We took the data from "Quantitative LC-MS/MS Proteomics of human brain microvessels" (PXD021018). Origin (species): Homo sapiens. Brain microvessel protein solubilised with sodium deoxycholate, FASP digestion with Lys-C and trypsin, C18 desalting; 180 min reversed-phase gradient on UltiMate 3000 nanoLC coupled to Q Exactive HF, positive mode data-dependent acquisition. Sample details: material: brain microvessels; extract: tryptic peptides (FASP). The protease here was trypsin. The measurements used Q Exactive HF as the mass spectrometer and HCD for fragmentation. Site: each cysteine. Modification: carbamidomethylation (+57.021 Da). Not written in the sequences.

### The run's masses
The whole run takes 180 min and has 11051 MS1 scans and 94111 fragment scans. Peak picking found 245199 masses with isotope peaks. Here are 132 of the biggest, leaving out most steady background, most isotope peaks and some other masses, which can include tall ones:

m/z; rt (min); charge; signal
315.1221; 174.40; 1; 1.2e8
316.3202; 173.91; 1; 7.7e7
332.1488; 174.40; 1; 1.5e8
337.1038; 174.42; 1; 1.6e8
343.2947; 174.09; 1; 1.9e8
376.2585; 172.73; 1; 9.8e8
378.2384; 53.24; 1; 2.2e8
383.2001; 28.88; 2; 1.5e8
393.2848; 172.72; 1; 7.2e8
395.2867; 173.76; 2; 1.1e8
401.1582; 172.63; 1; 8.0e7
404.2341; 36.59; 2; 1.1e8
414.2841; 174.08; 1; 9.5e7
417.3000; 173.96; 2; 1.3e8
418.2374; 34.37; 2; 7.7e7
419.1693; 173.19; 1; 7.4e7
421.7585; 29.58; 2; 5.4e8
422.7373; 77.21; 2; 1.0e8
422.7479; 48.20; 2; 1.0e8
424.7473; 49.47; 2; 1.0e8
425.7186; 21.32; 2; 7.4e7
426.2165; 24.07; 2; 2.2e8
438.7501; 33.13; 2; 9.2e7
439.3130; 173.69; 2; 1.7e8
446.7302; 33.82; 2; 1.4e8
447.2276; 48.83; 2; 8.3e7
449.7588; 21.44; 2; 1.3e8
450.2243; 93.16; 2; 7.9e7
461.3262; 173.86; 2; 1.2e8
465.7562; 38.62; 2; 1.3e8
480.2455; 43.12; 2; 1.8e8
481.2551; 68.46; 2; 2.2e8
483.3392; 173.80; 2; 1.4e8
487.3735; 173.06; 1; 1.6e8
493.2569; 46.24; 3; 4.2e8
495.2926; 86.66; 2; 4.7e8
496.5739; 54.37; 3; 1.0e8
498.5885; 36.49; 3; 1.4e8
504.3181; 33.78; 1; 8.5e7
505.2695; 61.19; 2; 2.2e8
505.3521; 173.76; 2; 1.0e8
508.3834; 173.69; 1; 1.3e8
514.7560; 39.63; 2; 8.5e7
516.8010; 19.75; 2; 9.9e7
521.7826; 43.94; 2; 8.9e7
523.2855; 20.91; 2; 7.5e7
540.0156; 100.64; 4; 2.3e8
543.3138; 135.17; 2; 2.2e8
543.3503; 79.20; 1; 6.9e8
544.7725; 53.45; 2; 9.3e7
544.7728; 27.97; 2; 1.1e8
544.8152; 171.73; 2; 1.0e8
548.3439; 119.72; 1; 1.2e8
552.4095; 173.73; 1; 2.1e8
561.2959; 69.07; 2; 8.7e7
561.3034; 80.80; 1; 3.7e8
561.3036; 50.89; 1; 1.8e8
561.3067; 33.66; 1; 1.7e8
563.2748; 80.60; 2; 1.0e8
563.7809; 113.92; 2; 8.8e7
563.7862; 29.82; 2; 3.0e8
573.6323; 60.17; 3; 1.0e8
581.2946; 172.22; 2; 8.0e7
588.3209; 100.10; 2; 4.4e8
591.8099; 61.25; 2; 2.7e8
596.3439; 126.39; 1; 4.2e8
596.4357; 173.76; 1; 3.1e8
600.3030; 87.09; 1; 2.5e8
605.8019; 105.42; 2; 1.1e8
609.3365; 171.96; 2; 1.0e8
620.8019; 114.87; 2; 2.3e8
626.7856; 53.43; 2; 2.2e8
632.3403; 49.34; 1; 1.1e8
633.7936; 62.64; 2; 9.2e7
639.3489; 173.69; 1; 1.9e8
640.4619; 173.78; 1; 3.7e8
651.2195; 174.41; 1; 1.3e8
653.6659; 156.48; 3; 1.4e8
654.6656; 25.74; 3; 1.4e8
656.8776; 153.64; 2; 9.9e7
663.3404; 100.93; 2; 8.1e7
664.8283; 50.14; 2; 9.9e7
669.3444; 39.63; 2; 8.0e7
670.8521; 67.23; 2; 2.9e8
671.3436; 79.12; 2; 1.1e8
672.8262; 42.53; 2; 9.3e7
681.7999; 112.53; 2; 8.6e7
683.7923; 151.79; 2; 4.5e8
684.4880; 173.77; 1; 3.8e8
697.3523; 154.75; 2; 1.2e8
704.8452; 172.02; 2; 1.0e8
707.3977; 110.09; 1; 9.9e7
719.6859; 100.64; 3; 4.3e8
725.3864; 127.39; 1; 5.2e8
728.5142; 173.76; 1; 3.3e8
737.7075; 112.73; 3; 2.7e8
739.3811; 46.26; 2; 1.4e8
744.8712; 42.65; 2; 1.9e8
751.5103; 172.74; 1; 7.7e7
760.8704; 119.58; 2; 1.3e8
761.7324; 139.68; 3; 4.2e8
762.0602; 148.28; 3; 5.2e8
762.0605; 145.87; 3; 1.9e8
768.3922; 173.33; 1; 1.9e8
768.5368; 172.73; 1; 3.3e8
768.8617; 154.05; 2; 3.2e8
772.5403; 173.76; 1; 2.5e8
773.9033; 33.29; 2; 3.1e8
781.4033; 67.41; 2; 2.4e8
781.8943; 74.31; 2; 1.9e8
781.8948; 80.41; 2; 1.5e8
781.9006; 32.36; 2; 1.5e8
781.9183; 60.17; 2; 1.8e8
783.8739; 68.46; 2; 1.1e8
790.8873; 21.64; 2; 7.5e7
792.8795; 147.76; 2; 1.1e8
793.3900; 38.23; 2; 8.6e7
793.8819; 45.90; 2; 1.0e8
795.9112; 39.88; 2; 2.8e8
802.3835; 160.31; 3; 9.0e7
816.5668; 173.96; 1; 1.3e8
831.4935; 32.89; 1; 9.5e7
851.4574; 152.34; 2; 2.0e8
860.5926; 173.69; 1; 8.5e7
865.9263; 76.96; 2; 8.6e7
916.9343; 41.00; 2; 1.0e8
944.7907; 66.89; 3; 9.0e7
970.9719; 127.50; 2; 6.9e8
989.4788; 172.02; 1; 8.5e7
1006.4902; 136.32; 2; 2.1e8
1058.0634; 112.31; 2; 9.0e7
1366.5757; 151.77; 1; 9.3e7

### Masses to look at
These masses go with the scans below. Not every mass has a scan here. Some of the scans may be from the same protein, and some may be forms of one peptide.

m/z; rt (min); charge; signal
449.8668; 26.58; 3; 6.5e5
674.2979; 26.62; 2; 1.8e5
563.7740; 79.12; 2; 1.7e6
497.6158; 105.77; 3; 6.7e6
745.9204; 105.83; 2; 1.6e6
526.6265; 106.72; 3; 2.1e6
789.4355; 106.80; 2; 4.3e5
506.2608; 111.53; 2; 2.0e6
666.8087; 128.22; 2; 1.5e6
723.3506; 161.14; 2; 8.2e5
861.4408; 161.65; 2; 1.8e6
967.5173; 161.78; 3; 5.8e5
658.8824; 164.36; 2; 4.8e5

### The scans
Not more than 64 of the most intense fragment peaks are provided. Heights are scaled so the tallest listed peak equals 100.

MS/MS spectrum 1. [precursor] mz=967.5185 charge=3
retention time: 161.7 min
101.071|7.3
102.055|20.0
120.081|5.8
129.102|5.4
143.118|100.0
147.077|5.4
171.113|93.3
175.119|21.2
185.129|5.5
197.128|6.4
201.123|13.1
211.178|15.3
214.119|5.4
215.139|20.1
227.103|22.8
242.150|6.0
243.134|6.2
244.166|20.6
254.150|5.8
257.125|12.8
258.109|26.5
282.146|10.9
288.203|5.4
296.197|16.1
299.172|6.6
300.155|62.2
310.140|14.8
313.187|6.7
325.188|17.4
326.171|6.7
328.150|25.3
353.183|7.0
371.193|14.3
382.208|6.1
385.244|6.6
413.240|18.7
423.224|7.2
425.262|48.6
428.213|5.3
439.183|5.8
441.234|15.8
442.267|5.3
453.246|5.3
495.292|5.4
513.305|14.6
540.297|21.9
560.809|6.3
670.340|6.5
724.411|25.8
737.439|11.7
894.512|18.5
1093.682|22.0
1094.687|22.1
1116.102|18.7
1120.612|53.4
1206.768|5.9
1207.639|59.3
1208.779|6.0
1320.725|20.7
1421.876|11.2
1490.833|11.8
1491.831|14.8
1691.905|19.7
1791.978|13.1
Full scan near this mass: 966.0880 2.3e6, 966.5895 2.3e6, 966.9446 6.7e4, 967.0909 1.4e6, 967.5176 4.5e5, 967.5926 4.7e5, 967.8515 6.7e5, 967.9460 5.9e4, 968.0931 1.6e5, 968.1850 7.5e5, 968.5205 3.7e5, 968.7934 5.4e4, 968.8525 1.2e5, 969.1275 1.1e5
Interpreted peaks: y1 +R = 175.119, y2 +I = 288.203, y3 +H = 425.262, y6 +AID = 724.411, y8 +GL = 894.512, y10 +PE = 1120.612, y10(2+) = 560.809, y11 +S = 1207.639, y12 +I = 1320.725, y14 +GL = 1490.833, y16 +NS = 1691.905, y21(2+) = 1116.102, b2 +GL = 171.113, b3 +E = 300.155, b4 +L = 413.240, b7 +GAE = 670.340, b3-H2O = 282.146, a2 = 143.118, a4 = 385.244, internal-LA = 185.129, internal-TI-H2O = 197.128, internal-IS = 201.123, internal-VN = 214.119, internal-TI = 215.139, internal-EP = 227.103, internal-LGA = 242.150, internal-LE = 243.134, internal-GAE = 258.109, internal-PET-H2O = 310.140, internal-PET = 328.150, internal-ELGA = 371.193, internal-PETI = 441.234, immonium E = 102.055, y14 isotope = 1491.831
Likeliest peptide: GLELGAEPETIVNSGLISPEGLAIDHIR, secure, 99%
Source protein: Nidogen-2 (NID2, Q14112)

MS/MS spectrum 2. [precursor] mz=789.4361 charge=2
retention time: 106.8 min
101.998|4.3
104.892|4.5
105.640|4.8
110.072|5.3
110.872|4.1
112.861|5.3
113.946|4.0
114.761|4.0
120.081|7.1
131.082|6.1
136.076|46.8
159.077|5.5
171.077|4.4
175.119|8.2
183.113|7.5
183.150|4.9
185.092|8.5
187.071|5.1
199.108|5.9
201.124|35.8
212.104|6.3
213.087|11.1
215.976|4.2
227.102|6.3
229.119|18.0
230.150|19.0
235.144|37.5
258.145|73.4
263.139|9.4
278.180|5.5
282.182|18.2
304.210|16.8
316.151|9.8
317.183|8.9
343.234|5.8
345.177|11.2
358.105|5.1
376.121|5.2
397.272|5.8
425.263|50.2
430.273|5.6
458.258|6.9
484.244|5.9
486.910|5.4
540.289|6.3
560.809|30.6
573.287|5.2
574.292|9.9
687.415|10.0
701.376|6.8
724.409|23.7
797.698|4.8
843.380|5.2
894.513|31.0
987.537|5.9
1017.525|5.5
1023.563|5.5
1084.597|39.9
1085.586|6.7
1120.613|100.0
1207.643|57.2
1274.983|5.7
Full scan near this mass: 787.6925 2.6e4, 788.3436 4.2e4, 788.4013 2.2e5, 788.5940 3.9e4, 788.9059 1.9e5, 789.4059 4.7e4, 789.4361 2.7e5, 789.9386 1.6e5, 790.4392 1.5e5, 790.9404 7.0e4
Compared with scan 1, the neutral mass is about 1322.68 Da lighter. The peaks in common include scan 1's y1, y3, y6, y8, y10, y10(2+) and y11.
Interpreted peaks: y1 +R = 175.119, y3 +HI = 425.263, y4 +D = 540.289, y6 +AI = 724.409, y8 +GL = 894.513, y9 +E = 1023.563, y10 +P = 1120.613, y10(2+) = 560.809, y11 +S = 1207.643, b3 +SGL = 258.145, b5 +IS = 458.258, a3 = 230.150, internal-EG-CO = 159.077, internal-IS-H2O = 183.113, internal-SP = 185.092, internal-EG = 187.071, internal-PE-CO = 199.108, internal-IS = 201.124, internal-PE = 227.102, internal-ID = 229.119, immonium H = 110.072
Likeliest peptide: SGLISPEGLAIDHIR, secure, 98%
Source protein: Nidogen-2 (NID2, Q14112)

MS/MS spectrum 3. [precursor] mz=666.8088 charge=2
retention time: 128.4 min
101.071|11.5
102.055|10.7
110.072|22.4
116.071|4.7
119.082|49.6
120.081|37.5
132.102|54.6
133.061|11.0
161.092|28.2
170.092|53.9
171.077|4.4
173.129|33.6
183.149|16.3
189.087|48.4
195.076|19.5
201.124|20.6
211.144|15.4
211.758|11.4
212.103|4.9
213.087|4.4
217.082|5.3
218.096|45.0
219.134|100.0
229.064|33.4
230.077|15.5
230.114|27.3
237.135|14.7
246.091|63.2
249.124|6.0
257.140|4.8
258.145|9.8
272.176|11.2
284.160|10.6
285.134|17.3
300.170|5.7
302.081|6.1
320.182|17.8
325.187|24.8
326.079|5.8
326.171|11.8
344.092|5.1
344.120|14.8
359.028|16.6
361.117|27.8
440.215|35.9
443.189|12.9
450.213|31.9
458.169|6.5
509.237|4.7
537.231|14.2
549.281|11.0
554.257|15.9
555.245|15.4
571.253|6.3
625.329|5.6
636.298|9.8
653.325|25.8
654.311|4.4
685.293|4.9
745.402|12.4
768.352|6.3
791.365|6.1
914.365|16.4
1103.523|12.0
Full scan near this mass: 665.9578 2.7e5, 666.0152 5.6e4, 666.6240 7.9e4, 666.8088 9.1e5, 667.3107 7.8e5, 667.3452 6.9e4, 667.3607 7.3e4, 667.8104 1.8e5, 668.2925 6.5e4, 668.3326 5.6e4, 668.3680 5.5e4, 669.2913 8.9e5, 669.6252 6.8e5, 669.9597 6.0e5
Interpreted peaks: y1 +L = 132.102, y2 +S = 219.134, y3 +T = 320.182, b2 +NM = 246.091, b3 +D = 361.117, b4 +P = 458.169, b5 +L = 571.253, b6 +N = 685.293, b8 +DN = 914.365, y2-H2O = 201.124, b2-NH3 = 229.064, b3-NH3 = 344.092, a2 = 218.096, internal-PLN = 325.187, internal-DPL = 326.171, internal-NDN = 344.120, internal-DPLN = 440.215, internal-NDNV = 443.189, internal-PLNDN = 554.257, internal-PLNDNV = 653.325
Likeliest peptide: NMDPLNDNVTSL, secure, 99%
Source protein: Myosin-11 (MYH11, P35749)

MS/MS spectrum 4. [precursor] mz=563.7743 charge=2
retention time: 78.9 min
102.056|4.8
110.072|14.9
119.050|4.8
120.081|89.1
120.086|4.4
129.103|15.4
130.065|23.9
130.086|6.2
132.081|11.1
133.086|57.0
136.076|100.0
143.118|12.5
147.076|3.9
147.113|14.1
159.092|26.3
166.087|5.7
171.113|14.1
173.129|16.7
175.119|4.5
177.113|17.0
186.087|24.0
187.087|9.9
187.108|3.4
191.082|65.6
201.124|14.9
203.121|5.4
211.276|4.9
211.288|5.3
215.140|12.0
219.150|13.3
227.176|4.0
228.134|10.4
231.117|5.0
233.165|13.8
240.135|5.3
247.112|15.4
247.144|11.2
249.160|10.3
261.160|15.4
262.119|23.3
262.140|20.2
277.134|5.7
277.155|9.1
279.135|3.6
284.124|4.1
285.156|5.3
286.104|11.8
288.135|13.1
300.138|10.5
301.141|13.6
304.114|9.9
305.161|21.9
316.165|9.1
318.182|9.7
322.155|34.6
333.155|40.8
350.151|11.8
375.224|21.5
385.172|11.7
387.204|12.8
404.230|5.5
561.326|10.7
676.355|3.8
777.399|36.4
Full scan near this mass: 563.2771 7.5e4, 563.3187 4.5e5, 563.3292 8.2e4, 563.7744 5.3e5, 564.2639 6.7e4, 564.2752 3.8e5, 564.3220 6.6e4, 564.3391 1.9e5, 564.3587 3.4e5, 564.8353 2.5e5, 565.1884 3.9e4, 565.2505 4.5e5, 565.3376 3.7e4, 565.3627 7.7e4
Interpreted peaks: y1 +K = 147.113, y2 +D = 262.140, y3 +L = 375.224, y5 +SV = 561.326, y6 +D = 676.355, y7 +T = 777.399, b2 +YW = 350.151, y1-H2O = 129.103, y1-NH3 = 130.086, a2 = 322.155, internal-TDS-H2O = 286.104, internal-TDS = 304.114, immonium Y = 136.076, immonium W = 159.092
Likeliest peptide: YWTDSVLDK, probable, 90%
Source protein: Nidogen-2 (NID2, Q14112)

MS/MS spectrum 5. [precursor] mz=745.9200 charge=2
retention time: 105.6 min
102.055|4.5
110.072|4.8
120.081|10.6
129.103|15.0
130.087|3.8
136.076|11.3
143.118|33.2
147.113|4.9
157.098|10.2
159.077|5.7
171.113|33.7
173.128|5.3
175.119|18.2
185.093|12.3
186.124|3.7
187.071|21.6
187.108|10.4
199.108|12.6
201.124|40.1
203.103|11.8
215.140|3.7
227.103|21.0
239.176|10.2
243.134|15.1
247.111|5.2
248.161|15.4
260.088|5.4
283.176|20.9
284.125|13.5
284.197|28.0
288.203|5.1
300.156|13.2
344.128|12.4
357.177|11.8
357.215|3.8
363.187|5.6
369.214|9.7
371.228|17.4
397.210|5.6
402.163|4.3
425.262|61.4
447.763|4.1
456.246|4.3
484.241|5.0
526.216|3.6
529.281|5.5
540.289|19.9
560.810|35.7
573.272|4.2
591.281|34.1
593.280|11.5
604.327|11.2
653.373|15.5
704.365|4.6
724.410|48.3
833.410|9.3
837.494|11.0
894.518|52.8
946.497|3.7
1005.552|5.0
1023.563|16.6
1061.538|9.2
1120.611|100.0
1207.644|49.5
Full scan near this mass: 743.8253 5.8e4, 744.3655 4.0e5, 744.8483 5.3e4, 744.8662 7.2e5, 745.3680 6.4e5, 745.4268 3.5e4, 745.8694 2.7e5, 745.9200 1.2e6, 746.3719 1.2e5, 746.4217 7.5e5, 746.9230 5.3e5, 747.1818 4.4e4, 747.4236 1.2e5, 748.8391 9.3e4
Compared with scan 2, the neutral mass is about 87.03 Da lighter. Shared peaks include scan 2's y3, y4, y6, y8, y9, y10, y10(2+) and y11. Shifted by that mass: that scan's b3 to 171.113 (b2 here), b5 to 371.228 (b4 here).
Interpreted peaks: y1 +R = 175.119, y2 +I = 288.203, y3 +H = 425.262, y4 +D = 540.289, y5 +I = 653.373, y6 +A = 724.410, y7 +L = 837.494, y8 +G = 894.518, y8(2+) = 447.763, y9 +E = 1023.563, y10 +P = 1120.611, y10(2+) = 560.810, y11 +S = 1207.644, y11(2+) = 604.327, b2 +GL = 171.113, b3 +I = 284.197, b4 +S = 371.228, y9-H2O = 1005.552, a2 = 143.118, internal-SP-CO = 157.098, internal-EG-CO = 159.077, internal-IS-CO = 173.128, internal-SP = 185.093, internal-EG = 187.071, internal-PE-CO = 199.108, internal-IS = 201.124, internal-PE = 227.103, internal-PEG = 284.125, internal-EGL = 300.156, internal-PEGL = 397.210, immonium E = 102.055, immonium H = 110.072
Likeliest peptide: GLISPEGLAIDHIR, secure, 99%
Source protein: Nidogen-2 (NID2, Q14112)

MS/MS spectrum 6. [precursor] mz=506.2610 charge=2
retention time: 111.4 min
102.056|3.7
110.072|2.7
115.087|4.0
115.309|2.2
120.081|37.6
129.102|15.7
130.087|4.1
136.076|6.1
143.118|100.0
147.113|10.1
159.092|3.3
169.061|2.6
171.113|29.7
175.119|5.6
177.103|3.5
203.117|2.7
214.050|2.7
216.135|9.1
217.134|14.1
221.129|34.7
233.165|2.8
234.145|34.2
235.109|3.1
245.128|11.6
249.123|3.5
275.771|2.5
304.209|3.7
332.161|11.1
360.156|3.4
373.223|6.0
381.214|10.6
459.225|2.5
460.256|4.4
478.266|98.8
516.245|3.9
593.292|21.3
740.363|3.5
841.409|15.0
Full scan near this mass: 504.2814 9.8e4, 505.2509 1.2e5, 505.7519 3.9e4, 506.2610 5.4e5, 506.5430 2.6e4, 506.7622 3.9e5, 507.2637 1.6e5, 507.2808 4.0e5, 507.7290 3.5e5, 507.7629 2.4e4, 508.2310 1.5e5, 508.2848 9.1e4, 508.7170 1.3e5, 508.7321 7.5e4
Interpreted peaks: y1 +K = 147.113, y2 +S = 234.145, y3 +F = 381.214, y4 +P = 478.266, y5 +D = 593.292, y6 +F = 740.363, y7 +T = 841.409, b2 +GL = 171.113, y1-H2O = 129.102, y1-NH3 = 130.087, y2-H2O = 216.135, y4-H2O = 460.256, b5-H2O = 516.245, a2 = 143.118, internal-PF-CO = 217.134, internal-TF-CO = 221.129, internal-FS = 235.109, internal-PF = 245.128, internal-TF = 249.123, internal-PFS = 332.161, internal-FDP = 360.156, immonium F = 120.081
Likeliest peptide: GLTFDPFSK, secure, 99%
Source protein: Nidogen-2 (NID2, Q14112)

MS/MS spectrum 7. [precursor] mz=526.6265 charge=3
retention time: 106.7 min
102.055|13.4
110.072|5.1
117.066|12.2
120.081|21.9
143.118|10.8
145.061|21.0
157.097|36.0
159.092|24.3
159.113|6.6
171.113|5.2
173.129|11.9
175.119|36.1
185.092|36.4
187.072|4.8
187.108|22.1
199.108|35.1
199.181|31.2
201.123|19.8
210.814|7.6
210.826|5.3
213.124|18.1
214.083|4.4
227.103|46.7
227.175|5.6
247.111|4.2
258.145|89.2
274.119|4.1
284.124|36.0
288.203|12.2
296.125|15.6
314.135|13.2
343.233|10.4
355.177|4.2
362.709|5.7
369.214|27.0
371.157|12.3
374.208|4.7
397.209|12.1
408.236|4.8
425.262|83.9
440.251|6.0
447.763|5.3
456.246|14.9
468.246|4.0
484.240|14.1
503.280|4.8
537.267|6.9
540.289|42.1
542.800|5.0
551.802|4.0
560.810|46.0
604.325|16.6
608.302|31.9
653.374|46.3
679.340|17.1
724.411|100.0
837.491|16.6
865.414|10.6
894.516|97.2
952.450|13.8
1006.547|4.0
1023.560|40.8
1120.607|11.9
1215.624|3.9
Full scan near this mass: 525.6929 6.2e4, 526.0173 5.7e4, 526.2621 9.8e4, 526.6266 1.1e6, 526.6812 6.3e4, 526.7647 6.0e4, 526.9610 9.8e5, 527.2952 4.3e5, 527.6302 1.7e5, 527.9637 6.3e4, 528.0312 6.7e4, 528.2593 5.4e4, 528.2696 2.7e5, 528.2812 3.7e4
The same neutral mass as scan 2, at another charge and at about the same time. Recurring here: scan 2's y1, y3, y4, y6, y8, y9, y10 and y10(2+).
Interpreted peaks: y1 +R = 175.119, y2 +I = 288.203, y3 +H = 425.262, y4 +D = 540.289, y5 +I = 653.374, y6 +A = 724.411, y6(2+) = 362.709, y7 +L = 837.491, y8 +G = 894.516, y8(2+) = 447.763, y9 +E = 1023.560, y10 +P = 1120.607, y10(2+) = 560.810, y11(2+) +S = 604.325, b2 +SG = 145.061, b3 +L = 258.145, y3-NH3 = 408.236, y9-H2O(2+) = 503.280, y10-H2O(2+) = 551.802, b5-H2O = 440.251, a2 = 117.066, internal-GL-CO = 143.118, internal-SP-CO = 157.097, internal-GL = 171.113, internal-IS-CO = 173.129, internal-SP = 185.092, internal-EG = 187.072, internal-PE-CO = 199.108, internal-LI-CO = 199.181, internal-IS = 201.123, internal-PE = 227.103, internal-LI = 227.175, internal-PEG = 284.124, internal-SPE-H2O = 296.125, internal-SPE = 314.135, internal-SPEG = 371.157, internal-PEGL = 397.209, internal-PEGLA = 468.246, immonium E = 102.055, immonium H = 110.072
Likeliest peptide: SGLISPEGLAIDHIR, secure, 99%
Source protein: Nidogen-2 (NID2, Q14112)

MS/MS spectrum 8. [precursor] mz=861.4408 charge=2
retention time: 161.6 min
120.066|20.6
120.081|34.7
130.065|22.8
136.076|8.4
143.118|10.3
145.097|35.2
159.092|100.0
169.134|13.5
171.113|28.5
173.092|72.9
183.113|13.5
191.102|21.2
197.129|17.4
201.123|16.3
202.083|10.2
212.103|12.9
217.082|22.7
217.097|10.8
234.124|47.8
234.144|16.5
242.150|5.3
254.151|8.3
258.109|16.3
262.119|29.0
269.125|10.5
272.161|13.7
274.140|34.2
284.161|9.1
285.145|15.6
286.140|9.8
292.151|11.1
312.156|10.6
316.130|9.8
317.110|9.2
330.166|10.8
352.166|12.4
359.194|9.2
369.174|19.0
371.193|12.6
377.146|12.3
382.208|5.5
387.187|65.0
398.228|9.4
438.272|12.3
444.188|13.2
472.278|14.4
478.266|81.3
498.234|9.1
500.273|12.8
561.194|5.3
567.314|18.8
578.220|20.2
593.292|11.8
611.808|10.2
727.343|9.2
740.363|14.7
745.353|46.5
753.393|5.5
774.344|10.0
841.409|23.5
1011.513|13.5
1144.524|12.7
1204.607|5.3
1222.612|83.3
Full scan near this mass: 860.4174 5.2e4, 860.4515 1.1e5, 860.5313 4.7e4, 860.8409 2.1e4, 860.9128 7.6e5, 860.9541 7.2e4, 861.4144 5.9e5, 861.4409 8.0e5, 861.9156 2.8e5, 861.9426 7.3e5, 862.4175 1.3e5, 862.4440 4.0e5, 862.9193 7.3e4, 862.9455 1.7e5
Relative to scan 6, the neutral mass is about 710.36 Da heavier. Shared peaks include scan 6's y2, y4, y5, y6 and y7.
Interpreted peaks: y2 +SK = 234.144, y4 +PF = 478.266, y5 +D = 593.292, y6 +F = 740.363, y7 +T = 841.409, y9 +GL = 1011.513, y11 +PN = 1222.612, y11(2+) = 611.808, b2 +TD = 217.082, b3 +I = 330.166, b4 +G = 387.187, b5 +L = 500.273, y11-H2O = 1204.607, b3-H2O = 312.156, b4-H2O = 369.174, a4 = 359.194, a5 = 472.278, internal-GLT-H2O = 254.151, internal-PNG = 269.125, internal-GLT = 272.161, internal-DIG = 286.140, internal-GLPN = 382.208, immonium F = 120.081
Likeliest peptide: TDIGLPNGLTFDPFSK, secure, 99%
Source protein: Nidogen-2 (NID2, Q14112)

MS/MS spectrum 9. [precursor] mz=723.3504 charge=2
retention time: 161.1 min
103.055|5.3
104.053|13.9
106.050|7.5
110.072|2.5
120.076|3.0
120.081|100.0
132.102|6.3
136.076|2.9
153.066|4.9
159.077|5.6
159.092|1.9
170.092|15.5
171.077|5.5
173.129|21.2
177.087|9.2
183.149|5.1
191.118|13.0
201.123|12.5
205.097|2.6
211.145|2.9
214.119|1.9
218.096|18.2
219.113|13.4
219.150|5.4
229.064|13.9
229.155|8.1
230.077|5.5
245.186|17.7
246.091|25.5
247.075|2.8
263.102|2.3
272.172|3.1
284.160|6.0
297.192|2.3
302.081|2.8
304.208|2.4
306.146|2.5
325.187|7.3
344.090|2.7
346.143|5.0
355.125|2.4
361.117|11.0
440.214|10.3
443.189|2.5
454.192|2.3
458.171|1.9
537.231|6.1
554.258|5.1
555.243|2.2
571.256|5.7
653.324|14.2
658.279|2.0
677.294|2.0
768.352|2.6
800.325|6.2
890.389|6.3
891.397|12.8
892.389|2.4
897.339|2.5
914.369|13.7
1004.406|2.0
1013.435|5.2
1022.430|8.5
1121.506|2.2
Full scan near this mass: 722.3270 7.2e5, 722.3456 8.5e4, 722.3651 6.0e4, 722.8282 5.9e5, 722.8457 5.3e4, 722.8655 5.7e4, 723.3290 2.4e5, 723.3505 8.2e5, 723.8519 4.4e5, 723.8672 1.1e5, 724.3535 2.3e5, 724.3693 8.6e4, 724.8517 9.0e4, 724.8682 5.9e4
Against scan 3, this peptide measures about 113.08 Da heavier. Recurring here: scan 3's b2, b3, b4, b5, b8 and y1.
Interpreted peaks: y1 +L = 132.102, y2 +L = 245.186, b2 +NM = 246.091, b3 +D = 361.117, b4 +P = 458.171, b5 +L = 571.256, b7 +ND = 800.325, b8 +N = 914.369, b9 +V = 1013.435, b2-NH3 = 229.064, b3-NH3 = 344.090, b8-NH3 = 897.339, a2 = 218.096, internal-PLN = 325.187, internal-DPLN = 440.214, internal-NDNV = 443.189, internal-PLNDN = 554.258, internal-PLNDNV = 653.324, immonium M = 104.053
Likeliest peptide: NMDPLNDNVTSLL, secure, 99%
Source protein: Myosin-11 (MYH11, P35749)

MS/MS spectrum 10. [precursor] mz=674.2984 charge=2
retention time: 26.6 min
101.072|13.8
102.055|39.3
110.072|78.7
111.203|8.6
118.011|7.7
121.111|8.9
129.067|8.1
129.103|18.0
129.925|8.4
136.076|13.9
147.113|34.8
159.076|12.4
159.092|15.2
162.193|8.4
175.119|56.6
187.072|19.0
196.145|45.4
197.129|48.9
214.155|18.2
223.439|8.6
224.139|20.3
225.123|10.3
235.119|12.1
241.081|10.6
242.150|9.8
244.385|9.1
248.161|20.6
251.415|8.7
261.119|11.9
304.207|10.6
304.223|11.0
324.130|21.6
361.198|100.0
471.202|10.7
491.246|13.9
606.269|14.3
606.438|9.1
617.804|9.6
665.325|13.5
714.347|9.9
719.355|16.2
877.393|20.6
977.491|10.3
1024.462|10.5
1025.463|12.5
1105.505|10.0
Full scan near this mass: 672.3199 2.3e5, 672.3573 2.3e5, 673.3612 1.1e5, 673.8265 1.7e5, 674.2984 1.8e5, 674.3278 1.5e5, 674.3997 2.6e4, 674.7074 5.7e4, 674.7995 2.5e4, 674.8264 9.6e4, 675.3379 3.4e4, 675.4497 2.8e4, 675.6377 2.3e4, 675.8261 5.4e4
Interpreted peaks: y1 +R = 175.119, y2 +W = 361.198, y6 = 877.393, y7 +F = 1024.462, b2 +AD = 187.072, b3 +H = 324.130, b4 +F = 471.202, a2 = 159.076, immonium H = 110.072, immonium Y = 136.076, immonium W = 159.092, y7 isotope = 1025.463
Likeliest peptide: ADHFYHTDWR, secure, 98%
Source protein: Nidogen-2 (NID2, Q14112)

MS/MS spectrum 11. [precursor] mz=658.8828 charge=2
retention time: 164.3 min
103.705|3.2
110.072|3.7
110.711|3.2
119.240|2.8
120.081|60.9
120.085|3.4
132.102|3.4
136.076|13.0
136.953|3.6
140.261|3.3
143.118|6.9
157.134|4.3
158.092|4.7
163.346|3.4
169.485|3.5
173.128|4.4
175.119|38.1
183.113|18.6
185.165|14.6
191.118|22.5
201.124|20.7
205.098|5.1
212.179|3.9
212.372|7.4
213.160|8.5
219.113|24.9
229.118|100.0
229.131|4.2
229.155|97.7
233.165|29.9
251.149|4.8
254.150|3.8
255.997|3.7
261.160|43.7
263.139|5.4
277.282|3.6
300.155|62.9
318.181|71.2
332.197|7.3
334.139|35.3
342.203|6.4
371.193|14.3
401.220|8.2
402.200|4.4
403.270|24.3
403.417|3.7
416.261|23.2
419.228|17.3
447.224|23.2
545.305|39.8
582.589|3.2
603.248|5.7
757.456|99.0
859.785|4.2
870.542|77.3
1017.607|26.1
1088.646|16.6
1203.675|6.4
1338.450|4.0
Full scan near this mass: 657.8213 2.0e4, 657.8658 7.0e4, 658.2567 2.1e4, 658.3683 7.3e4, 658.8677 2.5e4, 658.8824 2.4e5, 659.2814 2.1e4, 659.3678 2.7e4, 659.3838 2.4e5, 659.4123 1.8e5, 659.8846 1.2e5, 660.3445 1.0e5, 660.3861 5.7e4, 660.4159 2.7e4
Interpreted peaks: y1 +R = 175.119, y3 +QL = 416.261, y4 +E = 545.305, y6 +VL = 757.456, y7 +L = 870.542, y8 +F = 1017.607, y9 +A = 1088.646, y10 +D = 1203.675, b2 +LD = 229.118, b3 +A = 300.155, b4 +F = 447.224, y1-NH3 = 158.092, a2 = 201.124, a4 = 419.228, internal-LV-CO = 185.165, internal-AF-CO = 191.118, internal-LV = 213.160, internal-AF = 219.113, internal-FL-CO = 233.165, internal-FL = 261.160, internal-AFL = 332.197, internal-DAF = 334.139, internal-VLE = 342.203, internal-LEQ = 371.193, immonium F = 120.081
Likeliest peptide: LDAFLVLEQLR, secure, 99%
Source protein: Myosin-11 (MYH11, P35749)

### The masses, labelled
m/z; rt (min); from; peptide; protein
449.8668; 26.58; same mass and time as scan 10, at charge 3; ADHFYHTDWR; NID2
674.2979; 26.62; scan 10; ADHFYHTDWR; NID2
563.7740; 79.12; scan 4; YWTDSVLDK; NID2
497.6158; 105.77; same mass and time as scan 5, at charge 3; GLISPEGLAIDHIR; NID2
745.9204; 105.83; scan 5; GLISPEGLAIDHIR; NID2
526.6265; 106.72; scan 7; SGLISPEGLAIDHIR; NID2
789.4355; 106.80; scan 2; SGLISPEGLAIDHIR; NID2
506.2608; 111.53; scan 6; GLTFDPFSK; NID2
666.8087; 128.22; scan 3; NMDPLNDNVTSL; MYH11
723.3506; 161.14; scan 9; NMDPLNDNVTSLL; MYH11
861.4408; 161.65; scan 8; TDIGLPNGLTFDPFSK; NID2
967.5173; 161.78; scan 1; GLELGAEPETIVNSGLISPEGLAIDHIR; NID2
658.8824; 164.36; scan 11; LDAFLVLEQLR; MYH11

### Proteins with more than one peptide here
- Scans 1, 2, 4, 5, 6, 7, 8 and 10: 7 peptides of Nidogen-2 (NID2, Q14112). These scans cover residues 1170-1197, 1201-1209, 1271-1286 and 1325-1334 of its 1375 residues.
- Scans 3, 9 and 11: 3 peptides of Myosin-11 (MYH11, P35749). These scans cover residues 595-607 and 690-700 of its 1972 residues.